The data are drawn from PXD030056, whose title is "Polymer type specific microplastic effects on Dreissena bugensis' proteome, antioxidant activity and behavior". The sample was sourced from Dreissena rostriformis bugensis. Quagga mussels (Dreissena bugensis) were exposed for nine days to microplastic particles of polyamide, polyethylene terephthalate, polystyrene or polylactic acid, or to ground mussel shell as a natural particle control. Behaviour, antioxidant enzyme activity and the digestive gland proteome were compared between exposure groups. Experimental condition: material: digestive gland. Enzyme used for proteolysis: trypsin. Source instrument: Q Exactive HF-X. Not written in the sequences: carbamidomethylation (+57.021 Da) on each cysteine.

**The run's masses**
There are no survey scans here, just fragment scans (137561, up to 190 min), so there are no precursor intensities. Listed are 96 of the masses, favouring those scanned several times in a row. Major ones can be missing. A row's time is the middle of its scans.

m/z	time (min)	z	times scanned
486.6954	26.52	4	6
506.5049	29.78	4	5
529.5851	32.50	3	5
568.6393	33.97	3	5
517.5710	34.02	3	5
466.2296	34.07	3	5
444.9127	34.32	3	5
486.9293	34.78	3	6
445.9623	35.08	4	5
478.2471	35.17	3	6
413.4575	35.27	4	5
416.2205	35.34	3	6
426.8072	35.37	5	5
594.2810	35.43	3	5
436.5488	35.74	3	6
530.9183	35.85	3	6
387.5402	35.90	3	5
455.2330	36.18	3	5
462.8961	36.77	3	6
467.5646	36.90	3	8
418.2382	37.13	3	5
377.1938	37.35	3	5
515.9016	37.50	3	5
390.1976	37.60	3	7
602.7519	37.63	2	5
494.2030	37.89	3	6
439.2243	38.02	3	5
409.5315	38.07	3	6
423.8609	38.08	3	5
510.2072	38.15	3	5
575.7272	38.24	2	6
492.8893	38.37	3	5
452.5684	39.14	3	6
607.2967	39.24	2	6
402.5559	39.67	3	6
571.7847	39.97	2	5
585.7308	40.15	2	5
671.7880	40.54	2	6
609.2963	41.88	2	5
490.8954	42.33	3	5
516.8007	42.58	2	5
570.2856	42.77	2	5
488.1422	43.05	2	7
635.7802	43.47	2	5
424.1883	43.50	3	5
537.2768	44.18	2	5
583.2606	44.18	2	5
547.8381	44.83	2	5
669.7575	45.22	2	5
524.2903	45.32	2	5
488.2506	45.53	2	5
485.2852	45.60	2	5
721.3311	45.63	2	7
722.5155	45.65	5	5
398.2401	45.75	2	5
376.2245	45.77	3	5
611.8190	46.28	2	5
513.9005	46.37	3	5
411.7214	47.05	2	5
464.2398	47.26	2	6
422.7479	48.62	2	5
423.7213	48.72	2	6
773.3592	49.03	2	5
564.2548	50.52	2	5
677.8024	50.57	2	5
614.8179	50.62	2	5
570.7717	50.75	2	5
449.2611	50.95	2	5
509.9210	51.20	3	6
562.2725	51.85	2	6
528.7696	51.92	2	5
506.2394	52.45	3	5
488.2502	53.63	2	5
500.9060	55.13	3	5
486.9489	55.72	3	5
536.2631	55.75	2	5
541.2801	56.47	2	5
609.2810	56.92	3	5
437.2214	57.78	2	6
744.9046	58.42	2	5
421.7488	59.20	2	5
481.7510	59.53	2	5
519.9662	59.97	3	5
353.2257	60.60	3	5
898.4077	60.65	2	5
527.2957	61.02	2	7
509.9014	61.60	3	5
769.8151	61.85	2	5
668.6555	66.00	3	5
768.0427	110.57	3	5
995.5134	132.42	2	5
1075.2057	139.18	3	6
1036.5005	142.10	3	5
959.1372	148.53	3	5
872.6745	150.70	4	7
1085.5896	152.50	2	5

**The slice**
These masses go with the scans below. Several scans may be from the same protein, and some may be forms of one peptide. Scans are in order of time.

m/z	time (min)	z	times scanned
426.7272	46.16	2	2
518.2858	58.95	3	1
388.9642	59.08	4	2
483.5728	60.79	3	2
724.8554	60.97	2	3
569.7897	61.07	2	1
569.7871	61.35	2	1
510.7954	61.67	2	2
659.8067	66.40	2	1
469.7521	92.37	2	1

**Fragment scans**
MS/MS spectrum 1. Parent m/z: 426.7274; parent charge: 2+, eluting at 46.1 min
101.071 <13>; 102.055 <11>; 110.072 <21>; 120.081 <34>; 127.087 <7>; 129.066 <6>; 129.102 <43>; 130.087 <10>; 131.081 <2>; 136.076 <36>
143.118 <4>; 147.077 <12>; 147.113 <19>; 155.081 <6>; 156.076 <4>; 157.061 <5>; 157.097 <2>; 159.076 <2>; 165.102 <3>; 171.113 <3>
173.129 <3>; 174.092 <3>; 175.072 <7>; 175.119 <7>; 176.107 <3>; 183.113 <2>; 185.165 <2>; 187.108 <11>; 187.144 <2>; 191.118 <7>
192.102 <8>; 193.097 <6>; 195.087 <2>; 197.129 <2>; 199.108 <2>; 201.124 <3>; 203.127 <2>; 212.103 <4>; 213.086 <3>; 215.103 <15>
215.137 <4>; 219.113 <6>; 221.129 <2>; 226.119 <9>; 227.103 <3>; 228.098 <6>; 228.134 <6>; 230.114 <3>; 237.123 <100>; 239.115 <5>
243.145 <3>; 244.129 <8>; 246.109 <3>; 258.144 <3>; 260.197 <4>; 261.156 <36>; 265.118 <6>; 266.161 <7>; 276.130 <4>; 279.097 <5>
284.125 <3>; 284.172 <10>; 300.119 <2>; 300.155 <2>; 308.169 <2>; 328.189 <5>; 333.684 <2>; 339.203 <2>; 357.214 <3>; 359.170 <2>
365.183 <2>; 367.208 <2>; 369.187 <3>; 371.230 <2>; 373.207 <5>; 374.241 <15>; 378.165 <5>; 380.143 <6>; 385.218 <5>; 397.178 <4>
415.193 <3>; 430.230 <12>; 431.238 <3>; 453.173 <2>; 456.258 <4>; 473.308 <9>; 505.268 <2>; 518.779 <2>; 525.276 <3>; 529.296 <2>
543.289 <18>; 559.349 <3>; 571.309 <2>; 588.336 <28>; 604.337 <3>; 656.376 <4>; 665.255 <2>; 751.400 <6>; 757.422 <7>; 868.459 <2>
Sequence: TYDVINK, probability 0.99
Source protein: Uncharacterized protein (DPMN_080275, A0A9D3YQJ7, Dreissena polymorpha)
Peaks accounted for: 129.102: y1-18, 130.087: y1-17, 136.076: imm. Y, 147.113: y1, 237.123: a2, 243.145: y2-18, 244.129: y2-17, 261.156: y2, 265.118: b2, 328.189: internal-DVI, 357.214: y3-17, 374.241: y3, 378.165: internal-YDV, 380.143: b3, 473.308: y4, 571.309: y5-17, 588.336: y5, 751.400: y6
Likely co-fragmented peptide: LKEEGHETFTVGPEK (4+), giving 371.230: b3, 373.207: y3, 430.230: y4, 529.296: y5

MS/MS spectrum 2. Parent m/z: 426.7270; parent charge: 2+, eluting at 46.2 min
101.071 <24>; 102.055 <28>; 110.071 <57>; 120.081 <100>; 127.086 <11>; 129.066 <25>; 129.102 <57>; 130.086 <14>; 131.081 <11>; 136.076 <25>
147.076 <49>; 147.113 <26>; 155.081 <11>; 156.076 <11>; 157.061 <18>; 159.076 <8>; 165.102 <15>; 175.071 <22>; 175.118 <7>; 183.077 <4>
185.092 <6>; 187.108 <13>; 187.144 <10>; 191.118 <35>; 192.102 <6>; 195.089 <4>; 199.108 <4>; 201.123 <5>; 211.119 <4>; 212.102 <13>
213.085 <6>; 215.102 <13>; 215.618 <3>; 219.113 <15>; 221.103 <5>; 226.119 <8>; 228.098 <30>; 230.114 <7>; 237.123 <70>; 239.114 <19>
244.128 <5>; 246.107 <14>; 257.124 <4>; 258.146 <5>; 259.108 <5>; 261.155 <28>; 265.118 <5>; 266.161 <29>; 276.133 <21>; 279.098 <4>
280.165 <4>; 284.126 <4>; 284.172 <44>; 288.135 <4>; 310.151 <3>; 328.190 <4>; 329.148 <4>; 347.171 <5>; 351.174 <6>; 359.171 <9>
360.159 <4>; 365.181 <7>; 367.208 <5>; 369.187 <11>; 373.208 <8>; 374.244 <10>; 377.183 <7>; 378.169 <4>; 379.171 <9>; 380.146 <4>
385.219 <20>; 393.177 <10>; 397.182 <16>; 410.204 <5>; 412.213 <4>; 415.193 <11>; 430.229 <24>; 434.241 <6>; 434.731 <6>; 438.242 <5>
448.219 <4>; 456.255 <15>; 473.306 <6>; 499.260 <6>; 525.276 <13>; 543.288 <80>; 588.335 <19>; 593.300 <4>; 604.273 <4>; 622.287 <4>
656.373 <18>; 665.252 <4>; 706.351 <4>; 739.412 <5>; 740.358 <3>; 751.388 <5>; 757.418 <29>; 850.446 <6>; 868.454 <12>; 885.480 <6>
Same precursor as scan 1 and at about the same time. Shared peaks include that scan's b2, b3, y1, y2, y3, y4 and y5.
Sequence: TYDVINK, probability 0.99
Source protein: Uncharacterized protein (DPMN_080275, A0A9D3YQJ7, Dreissena polymorpha)
Peaks accounted for: 129.102: y1-18, 130.086: y1-17, 136.076: imm. Y, 147.113: y1, 237.123: a2, 244.128: y2-17, 261.155: y2, 265.118: b2, 374.244: y3, 380.146: b3, 473.306: y4, 588.335: y5

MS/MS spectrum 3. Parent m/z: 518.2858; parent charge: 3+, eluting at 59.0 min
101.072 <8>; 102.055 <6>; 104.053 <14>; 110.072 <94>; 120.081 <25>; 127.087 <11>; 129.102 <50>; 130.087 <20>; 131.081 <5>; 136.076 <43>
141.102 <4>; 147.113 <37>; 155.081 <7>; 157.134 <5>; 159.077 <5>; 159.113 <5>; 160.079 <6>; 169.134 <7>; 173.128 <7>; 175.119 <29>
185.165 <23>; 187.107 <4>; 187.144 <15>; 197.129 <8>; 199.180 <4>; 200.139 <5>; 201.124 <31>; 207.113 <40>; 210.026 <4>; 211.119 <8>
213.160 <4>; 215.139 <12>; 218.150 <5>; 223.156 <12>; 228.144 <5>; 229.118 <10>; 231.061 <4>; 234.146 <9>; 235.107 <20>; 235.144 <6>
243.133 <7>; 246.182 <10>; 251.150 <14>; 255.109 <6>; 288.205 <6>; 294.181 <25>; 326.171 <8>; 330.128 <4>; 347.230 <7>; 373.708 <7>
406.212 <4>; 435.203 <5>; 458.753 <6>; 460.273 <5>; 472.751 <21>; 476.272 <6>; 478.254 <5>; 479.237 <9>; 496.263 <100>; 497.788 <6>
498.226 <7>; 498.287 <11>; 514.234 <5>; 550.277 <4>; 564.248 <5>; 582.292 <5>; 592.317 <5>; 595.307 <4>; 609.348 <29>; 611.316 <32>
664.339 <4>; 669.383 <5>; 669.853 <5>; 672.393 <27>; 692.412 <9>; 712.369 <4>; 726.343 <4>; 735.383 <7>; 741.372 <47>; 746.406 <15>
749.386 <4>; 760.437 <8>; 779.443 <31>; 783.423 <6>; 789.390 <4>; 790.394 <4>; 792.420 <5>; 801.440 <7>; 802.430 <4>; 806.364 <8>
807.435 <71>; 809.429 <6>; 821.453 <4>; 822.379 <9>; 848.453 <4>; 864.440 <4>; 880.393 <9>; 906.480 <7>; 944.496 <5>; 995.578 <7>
Sequence: DRPELPVHLPSHR, probability 0.99
Source protein: Uncharacterized protein (DPMN_080275, A0A9D3YQJ7, Dreissena polymorpha)
Peaks accounted for: 102.055: imm. E, 110.072: imm. H, 175.119: y1, 255.109: b2-17, 373.708: y6^2, 472.751: b8^2, 478.254: y4-18, 479.237: y4-17, 496.263: y4, 498.226: b4, 592.317: y5-17, 609.348: y5, 611.316: b5, 746.406: y6, 779.443: a7, 807.435: b7, 944.496: b8

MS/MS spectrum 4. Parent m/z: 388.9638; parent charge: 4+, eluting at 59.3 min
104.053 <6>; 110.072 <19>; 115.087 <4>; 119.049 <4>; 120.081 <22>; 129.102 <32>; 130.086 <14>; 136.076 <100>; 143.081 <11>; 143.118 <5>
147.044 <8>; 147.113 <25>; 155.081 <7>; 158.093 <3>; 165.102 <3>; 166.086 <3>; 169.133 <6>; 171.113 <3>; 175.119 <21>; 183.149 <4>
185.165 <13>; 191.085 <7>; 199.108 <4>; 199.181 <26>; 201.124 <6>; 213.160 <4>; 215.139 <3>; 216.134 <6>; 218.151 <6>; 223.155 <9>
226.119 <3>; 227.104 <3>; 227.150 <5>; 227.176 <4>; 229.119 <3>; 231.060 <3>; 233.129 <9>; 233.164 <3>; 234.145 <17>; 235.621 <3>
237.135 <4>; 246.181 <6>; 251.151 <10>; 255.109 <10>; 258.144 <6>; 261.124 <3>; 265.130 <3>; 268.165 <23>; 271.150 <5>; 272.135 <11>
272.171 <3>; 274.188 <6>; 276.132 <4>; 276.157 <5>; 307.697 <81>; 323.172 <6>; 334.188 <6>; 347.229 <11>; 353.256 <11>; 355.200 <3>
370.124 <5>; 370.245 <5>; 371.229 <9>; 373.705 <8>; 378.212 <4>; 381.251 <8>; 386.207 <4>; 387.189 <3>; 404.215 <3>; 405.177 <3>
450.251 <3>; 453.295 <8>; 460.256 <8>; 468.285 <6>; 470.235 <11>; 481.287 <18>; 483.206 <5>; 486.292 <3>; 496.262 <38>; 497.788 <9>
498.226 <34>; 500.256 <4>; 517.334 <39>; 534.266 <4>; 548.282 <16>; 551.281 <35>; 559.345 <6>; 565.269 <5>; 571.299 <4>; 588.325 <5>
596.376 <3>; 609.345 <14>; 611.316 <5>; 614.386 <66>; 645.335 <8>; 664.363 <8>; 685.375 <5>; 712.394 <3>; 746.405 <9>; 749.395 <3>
The same neutral mass as scan 3, at another charge and at about the same time. Shared peaks include that scan's b4, b5, y1, y4, y5, y6 and y6^2.
Sequence: DRPELPVHLPSHR, probability 0.99
Source protein: Uncharacterized protein (DPMN_080275, A0A9D3YQJ7, Dreissena polymorpha)
Peaks accounted for: 110.072: imm. H, 158.093: y1-17, 175.119: y1, 255.109: b2-17, 272.135: b2, 373.705: y6^2, 470.235: a4, 496.262: y4, 498.226: b4, 609.345: y5, 611.316: b5, 746.405: y6

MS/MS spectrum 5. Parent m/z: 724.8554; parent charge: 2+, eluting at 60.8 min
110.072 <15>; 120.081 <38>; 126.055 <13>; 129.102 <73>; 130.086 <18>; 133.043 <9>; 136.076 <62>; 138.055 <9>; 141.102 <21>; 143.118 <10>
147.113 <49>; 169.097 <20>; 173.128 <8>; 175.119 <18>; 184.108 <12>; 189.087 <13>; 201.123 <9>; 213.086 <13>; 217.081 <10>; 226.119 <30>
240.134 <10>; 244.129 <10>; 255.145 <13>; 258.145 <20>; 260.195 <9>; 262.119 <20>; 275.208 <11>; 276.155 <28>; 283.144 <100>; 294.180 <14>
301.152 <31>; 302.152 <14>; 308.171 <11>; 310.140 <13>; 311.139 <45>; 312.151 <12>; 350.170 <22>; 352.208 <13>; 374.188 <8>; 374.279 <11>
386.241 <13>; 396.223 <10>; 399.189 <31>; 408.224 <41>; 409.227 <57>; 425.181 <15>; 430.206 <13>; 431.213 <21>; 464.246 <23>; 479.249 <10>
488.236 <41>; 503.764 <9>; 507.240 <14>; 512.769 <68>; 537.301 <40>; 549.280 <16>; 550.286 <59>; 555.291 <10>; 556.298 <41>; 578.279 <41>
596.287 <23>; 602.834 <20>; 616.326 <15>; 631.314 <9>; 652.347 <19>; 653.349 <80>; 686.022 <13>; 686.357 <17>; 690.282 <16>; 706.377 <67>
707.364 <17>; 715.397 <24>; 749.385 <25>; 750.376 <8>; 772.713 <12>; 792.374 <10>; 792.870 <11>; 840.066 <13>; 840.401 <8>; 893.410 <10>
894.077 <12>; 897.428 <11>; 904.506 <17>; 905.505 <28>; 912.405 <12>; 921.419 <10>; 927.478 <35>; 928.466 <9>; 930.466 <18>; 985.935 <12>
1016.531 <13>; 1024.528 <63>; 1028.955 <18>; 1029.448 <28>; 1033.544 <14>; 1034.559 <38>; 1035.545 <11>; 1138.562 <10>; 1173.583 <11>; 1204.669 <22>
Sequence: YFNPPDVKPDEK, probability 0.99
Source protein: Uncharacterized protein (DPMN_080275, A0A9D3YQJ7, Dreissena polymorpha)
Peaks accounted for: 120.081: imm. F, 129.102: y1-18, 130.086: y1-17, 136.076: imm. Y, 147.113: y1, 258.145: y2-18, 276.155: y2, 283.144: a2, 310.140: internal-PPD, 311.139: b2, 425.181: b3, 464.246: y8^2, 488.236: y4, 503.764: y9-18^2, 512.769: y9^2, 537.301: internal-PPDVK, 578.279: b10-18^2, 616.326: y5, 715.397: y6, 927.478: y8, 1024.528: y9, 1138.562: y10

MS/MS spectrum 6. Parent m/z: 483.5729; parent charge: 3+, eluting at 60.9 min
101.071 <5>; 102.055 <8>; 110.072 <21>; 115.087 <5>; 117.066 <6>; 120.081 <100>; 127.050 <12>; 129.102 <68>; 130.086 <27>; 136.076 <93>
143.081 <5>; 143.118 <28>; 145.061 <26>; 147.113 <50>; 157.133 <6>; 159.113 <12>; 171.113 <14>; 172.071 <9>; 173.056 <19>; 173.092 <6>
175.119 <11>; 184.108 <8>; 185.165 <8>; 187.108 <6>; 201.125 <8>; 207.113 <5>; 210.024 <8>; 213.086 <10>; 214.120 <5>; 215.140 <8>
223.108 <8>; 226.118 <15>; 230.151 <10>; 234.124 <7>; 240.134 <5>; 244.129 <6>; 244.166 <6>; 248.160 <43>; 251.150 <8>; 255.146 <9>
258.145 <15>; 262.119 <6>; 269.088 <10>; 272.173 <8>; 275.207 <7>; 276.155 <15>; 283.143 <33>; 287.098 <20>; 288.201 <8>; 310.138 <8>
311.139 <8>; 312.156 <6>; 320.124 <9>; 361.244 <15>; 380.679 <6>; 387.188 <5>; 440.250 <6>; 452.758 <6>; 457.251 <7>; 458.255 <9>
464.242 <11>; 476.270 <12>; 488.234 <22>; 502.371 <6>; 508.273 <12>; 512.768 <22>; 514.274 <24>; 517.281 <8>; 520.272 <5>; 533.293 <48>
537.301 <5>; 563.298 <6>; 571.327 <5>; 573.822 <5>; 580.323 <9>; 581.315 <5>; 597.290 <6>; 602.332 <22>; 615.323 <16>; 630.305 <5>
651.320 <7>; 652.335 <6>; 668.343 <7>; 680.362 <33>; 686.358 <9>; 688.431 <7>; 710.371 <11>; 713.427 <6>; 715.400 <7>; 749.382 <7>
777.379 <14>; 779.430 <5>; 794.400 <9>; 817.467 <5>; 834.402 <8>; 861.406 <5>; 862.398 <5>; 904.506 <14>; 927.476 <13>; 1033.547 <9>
Same neutral mass as scan 5, at another charge and at about the same time. The peaks in common include scan 5's b2, y1, y2, y4, y6, y8, y8^2 and y9^2.
Sequence: YFNPPDVKPDEK, probability 0.99
Source protein: Uncharacterized protein (DPMN_080275, A0A9D3YQJ7, Dreissena polymorpha)
Peaks accounted for: 102.055: imm. E, 120.081: imm. F, 129.102: y1-18, 130.086: y1-17, 136.076: imm. Y, 147.113: y1, 258.145: y2-18, 276.155: y2, 283.143: a2, 310.138: internal-PPD, 311.139: b2, 312.156: internal-PDV, 440.250: internal-PDVK, 464.242: y8^2, 488.234: y4, 512.768: y9^2, 537.301: internal-PPDVK, 715.400: y6, 927.476: y8

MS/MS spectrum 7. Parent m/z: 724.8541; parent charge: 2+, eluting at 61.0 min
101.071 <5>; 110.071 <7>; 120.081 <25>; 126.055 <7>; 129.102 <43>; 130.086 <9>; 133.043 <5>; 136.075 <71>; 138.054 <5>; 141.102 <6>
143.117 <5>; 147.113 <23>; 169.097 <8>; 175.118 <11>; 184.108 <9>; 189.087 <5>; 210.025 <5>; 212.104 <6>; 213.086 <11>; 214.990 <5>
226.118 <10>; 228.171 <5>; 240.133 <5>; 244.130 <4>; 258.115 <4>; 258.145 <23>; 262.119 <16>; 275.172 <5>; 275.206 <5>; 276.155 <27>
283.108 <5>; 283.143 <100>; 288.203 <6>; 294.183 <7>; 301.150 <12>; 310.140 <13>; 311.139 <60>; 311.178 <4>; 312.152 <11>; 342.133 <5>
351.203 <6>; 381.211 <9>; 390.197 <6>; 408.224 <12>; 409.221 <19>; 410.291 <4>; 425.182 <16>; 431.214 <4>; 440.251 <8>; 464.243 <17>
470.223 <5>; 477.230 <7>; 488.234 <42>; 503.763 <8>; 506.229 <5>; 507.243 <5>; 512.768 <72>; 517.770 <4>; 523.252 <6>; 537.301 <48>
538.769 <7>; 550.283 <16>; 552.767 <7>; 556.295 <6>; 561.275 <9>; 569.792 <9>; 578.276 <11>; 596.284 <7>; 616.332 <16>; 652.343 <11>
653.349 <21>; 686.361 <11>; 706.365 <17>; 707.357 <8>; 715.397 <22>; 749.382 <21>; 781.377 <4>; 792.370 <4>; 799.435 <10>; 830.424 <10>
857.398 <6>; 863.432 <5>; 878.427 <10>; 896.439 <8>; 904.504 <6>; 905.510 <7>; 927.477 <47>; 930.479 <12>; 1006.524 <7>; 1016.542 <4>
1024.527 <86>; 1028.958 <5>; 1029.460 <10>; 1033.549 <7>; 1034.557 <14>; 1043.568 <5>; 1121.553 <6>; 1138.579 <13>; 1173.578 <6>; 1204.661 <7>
The same precursor as scan 5 and at about the same time. Recurring here: that scan's y4, y5, y6, y8, y8^2, y9, y9^2 and y10.
Sequence: YFNPPDVKPDEK, probability 0.99
Source protein: Uncharacterized protein (DPMN_080275, A0A9D3YQJ7, Dreissena polymorpha)
Peaks accounted for: 120.081: imm. F, 129.102: y1-18, 130.086: y1-17, 136.075: imm. Y, 147.113: y1, 184.108: internal-NP-28, 212.104: internal-NP, 213.086: internal-PD, 228.171: internal-VK, 258.145: y2-18, 262.119: internal-FN, 276.155: y2, 283.143: a2, 310.140: internal-PPD, 311.139: b2, 425.182: b3, 440.251: internal-PDVK, 464.243: y8^2, 470.223: y4-18, 488.234: y4, 503.763: y9-18^2, 512.768: y9^2, 537.301: internal-PPDVK, 561.275: y10-17^2, 569.792: y10^2, 578.276: b10-18^2, 616.332: y5, 715.397: y6, 830.424: y7, 927.477: y8, 1006.524: y9-18, 1024.527: y9, 1121.553: y10-17, 1138.579: y10

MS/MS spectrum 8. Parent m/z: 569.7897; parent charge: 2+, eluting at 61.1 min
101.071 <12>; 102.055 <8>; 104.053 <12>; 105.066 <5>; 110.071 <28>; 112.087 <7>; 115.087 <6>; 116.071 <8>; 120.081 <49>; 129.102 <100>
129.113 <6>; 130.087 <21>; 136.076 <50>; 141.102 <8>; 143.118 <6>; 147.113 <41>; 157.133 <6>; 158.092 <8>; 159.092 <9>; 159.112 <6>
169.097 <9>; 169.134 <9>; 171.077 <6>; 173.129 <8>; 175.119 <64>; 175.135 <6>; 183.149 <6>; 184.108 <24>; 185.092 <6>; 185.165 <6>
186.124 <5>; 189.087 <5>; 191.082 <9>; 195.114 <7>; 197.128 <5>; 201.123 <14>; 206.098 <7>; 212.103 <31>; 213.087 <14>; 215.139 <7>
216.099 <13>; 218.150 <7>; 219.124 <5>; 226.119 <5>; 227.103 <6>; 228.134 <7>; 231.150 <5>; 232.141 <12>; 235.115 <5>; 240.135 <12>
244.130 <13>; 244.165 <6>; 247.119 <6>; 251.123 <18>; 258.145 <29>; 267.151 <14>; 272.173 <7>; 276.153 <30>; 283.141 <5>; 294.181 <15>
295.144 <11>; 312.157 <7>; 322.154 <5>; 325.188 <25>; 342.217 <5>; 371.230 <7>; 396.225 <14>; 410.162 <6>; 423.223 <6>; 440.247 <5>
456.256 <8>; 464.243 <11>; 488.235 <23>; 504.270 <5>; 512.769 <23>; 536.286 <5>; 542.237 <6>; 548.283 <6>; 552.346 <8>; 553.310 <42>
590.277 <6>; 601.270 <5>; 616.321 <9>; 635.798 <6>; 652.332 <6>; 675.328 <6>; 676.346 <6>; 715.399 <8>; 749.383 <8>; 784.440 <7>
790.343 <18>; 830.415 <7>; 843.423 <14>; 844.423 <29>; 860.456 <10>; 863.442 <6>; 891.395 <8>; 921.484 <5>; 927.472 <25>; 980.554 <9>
Compared with scan 7, the neutral mass is about 310.13 Da lighter. Recurring here: scan 7's y2, y4, y5, y6, y7, y8, y8^2 and y9^2.
Sequence: NPPDVKPDEK, probability 0.99
Source protein: Uncharacterized protein (DPMN_080275, A0A9D3YQJ7, Dreissena polymorpha)
Peaks accounted for: 102.055: imm. E, 129.102: y1-18, 130.087: y1-17, 147.113: y1, 184.108: a2, 212.103: b2, 258.145: y2-18, 276.153: y2, 312.157: internal-PDV, 440.247: internal-PDVK, 464.243: y8^2, 488.235: y4, 512.769: y9^2, 616.321: y5, 652.332: internal-PDVKPD, 715.399: y6, 830.415: y7, 927.472: y8

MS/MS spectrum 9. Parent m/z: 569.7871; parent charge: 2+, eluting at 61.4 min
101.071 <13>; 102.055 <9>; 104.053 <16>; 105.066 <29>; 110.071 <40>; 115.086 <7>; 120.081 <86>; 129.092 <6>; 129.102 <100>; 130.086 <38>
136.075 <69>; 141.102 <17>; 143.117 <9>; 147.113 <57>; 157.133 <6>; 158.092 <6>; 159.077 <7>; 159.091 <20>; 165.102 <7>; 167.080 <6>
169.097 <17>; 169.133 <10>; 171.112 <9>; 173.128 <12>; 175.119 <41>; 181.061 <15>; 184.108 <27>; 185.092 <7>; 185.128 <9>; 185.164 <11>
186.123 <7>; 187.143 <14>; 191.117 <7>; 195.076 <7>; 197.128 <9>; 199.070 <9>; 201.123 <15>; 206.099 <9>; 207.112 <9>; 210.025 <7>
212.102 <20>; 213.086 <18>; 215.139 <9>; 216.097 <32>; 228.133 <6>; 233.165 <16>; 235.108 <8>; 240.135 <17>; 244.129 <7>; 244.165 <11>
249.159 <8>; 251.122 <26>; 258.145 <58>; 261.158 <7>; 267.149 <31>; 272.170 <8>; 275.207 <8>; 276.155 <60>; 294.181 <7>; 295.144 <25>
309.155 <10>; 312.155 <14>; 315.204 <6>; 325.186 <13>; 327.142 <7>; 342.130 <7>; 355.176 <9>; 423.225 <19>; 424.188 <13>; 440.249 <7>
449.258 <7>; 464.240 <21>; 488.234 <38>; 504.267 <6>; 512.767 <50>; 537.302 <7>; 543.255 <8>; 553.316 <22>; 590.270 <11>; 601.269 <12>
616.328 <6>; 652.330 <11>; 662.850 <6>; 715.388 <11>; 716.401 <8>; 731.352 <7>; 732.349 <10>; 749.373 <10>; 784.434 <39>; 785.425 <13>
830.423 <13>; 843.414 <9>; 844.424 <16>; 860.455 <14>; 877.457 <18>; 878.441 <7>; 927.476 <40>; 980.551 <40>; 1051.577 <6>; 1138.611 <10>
The same precursor as scan 8 and at about the same time. The peaks in common include that scan's y1, y2, y4, y5, y7, y8, y8^2 and y9^2.
Sequence: NPPDVKPDEK, probability 0.99
Source protein: Uncharacterized protein (DPMN_080275, A0A9D3YQJ7, Dreissena polymorpha)
Peaks accounted for: 102.055: imm. E, 129.102: y1-18, 130.086: y1-17, 147.113: y1, 184.108: a2, 195.076: b2-17, 212.102: b2, 258.145: y2-18, 276.155: y2, 309.155: b3, 312.155: internal-PDV, 342.130: internal-PDE, 440.249: internal-PDVK, 464.240: y8^2, 488.234: y4, 512.767: y9^2, 537.302: internal-PPDVK, 616.328: y5, 652.330: internal-PDVKPD, 830.423: y7, 927.476: y8

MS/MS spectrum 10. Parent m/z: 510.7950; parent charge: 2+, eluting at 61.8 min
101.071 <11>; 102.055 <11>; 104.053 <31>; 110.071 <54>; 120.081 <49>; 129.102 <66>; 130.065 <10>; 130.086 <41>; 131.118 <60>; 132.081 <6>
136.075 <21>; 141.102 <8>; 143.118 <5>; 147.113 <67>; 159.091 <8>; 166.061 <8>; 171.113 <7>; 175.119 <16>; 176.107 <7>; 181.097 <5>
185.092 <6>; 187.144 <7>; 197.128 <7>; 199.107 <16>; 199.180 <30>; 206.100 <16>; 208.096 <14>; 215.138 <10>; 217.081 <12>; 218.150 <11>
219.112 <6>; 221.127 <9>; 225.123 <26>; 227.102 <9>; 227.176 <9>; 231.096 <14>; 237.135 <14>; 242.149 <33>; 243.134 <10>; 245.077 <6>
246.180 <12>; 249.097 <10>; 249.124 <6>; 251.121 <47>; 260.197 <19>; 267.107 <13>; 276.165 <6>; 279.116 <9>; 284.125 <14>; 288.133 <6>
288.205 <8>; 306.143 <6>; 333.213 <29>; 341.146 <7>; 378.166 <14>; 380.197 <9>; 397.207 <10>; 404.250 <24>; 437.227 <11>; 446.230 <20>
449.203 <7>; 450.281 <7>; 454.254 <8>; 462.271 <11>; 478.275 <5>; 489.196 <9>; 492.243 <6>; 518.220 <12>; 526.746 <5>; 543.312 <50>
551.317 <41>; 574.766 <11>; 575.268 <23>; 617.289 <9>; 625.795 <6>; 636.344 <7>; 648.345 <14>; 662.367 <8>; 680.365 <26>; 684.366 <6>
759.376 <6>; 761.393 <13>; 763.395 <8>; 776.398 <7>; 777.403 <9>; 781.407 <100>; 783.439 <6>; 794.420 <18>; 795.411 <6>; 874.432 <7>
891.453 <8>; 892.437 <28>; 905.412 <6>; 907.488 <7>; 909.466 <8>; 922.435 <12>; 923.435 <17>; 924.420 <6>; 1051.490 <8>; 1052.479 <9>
Sequence: unidentified

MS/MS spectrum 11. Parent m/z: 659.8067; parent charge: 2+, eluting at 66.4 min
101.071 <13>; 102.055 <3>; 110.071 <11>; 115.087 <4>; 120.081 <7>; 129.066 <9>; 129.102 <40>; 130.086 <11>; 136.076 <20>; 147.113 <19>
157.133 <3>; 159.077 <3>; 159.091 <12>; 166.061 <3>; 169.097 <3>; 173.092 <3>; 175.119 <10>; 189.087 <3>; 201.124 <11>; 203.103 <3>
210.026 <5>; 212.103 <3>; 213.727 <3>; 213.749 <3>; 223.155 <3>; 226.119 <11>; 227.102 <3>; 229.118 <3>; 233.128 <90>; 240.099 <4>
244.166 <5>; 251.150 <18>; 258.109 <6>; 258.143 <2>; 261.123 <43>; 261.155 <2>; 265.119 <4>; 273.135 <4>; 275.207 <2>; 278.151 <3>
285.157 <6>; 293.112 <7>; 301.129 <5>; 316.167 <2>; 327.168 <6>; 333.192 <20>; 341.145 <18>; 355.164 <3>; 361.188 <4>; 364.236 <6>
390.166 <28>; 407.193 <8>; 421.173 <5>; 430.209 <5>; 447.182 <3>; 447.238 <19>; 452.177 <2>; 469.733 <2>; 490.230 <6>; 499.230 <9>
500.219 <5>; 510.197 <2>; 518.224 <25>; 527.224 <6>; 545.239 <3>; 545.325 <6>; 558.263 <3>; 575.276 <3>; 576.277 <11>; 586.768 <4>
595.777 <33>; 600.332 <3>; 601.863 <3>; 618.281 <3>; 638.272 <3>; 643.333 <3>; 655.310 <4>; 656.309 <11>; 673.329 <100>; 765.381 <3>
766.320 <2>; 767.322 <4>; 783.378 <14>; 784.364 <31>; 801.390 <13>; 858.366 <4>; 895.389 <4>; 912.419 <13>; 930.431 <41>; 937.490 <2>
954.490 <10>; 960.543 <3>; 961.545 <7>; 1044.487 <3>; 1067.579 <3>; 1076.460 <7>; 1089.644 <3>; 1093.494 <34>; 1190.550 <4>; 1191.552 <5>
Sequence: GAPYEQPENWK, probability 0.99
Source protein: Uncharacterized protein (DPMN_080275, A0A9D3YQJ7, Dreissena polymorpha)
Peaks accounted for: 101.071: a2, 102.055: imm. E, 129.066: b2, 129.102: y1-18, 130.086: y1-17, 136.076: imm. Y, 147.113: y1, 159.091: imm. W, 169.097: internal-AP, 226.119: b3, 227.102: internal-PE, 233.128: internal-PY-28, 240.099: internal-EQ-18, 258.109: internal-EQ, 261.123: internal-PY, 265.119: internal-YE-28, 273.135: internal-NW-28, 293.112: internal-YE, 301.129: internal-NW, 316.167: y2-17, 333.192: y2, 341.145: internal-PEN, 355.164: internal-EQP, 390.166: internal-PYE, 421.173: internal-YEQ, 430.209: y3-17, 447.238: y3, 490.230: a5, 500.219: b5-18, 518.224: b5, 527.224: internal-PENW, 558.263: y4-18, 576.277: y4, 586.768: y9-18^2, 595.777: y9^2, 656.309: y5-17, 673.329: y5, 783.378: y6-18, 784.364: y6-17, 801.390: y6, 912.419: y7-18, 930.431: y7, 1076.460: y8-17, 1093.494: y8, 1190.550: y9, 1191.552: y9+i

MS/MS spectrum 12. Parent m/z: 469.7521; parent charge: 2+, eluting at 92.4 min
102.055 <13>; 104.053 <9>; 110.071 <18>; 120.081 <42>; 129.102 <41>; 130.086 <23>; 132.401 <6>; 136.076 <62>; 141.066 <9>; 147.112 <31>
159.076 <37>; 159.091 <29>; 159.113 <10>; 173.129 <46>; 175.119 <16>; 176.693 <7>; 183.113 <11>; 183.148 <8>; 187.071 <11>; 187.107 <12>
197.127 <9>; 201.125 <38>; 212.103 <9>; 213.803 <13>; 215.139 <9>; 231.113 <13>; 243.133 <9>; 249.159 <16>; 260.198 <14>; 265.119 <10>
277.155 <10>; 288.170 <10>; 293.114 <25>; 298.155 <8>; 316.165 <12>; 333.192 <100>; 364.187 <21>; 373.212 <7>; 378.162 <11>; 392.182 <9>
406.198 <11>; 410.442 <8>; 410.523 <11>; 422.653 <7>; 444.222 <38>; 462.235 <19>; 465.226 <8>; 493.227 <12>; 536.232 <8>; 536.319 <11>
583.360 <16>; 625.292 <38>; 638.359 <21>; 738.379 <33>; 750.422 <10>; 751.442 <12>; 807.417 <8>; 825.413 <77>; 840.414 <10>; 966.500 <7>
Sequence: LSLYEWK, probability 0.99
Source protein: Uncharacterized protein (DPMN_080275, A0A9D3YQJ7, Dreissena polymorpha)
Peaks accounted for: 102.055: imm. E, 129.102: y1-18, 130.086: y1-17, 136.076: imm. Y, 147.112: y1, 159.091: imm. W, 173.129: a2, 183.113: b2-18, 201.125: b2, 249.159: internal-LY-28, 265.119: internal-YE-28, 277.155: internal-LY, 293.114: internal-YE, 316.165: y2-17, 333.192: y2, 364.187: internal-SLY, 406.198: internal-LYE, 444.222: y3-18, 462.235: y3, 493.227: internal-SLYE, 625.292: y4, 738.379: y5, 825.413: y6

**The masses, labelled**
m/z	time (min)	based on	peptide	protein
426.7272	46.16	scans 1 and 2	TYDVINK	Uncharacterized protein (A0A9D3YQJ7)
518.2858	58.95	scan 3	DRPELPVHLPSHR	Uncharacterized protein (A0A9D3YQJ7)
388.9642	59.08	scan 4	DRPELPVHLPSHR	Uncharacterized protein (A0A9D3YQJ7)
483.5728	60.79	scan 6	YFNPPDVKPDEK	Uncharacterized protein (A0A9D3YQJ7)
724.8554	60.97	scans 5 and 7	YFNPPDVKPDEK	Uncharacterized protein (A0A9D3YQJ7)
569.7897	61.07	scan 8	NPPDVKPDEK	Uncharacterized protein (A0A9D3YQJ7)
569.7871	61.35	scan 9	NPPDVKPDEK	Uncharacterized protein (A0A9D3YQJ7)
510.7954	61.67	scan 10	unknown	-
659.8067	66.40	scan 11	GAPYEQPENWK	Uncharacterized protein (A0A9D3YQJ7)
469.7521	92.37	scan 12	LSLYEWK	Uncharacterized protein (A0A9D3YQJ7)

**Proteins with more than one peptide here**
- Scans 1, 2, 3, 4, 5, 6, 7, 8, 9, 11 and 12: 6 peptides of Uncharacterized protein (DPMN_080275, A0A9D3YQJ7, Dreissena polymorpha). These scans cover residues 63-73, 122-140 and 151-170 of its 178 residues.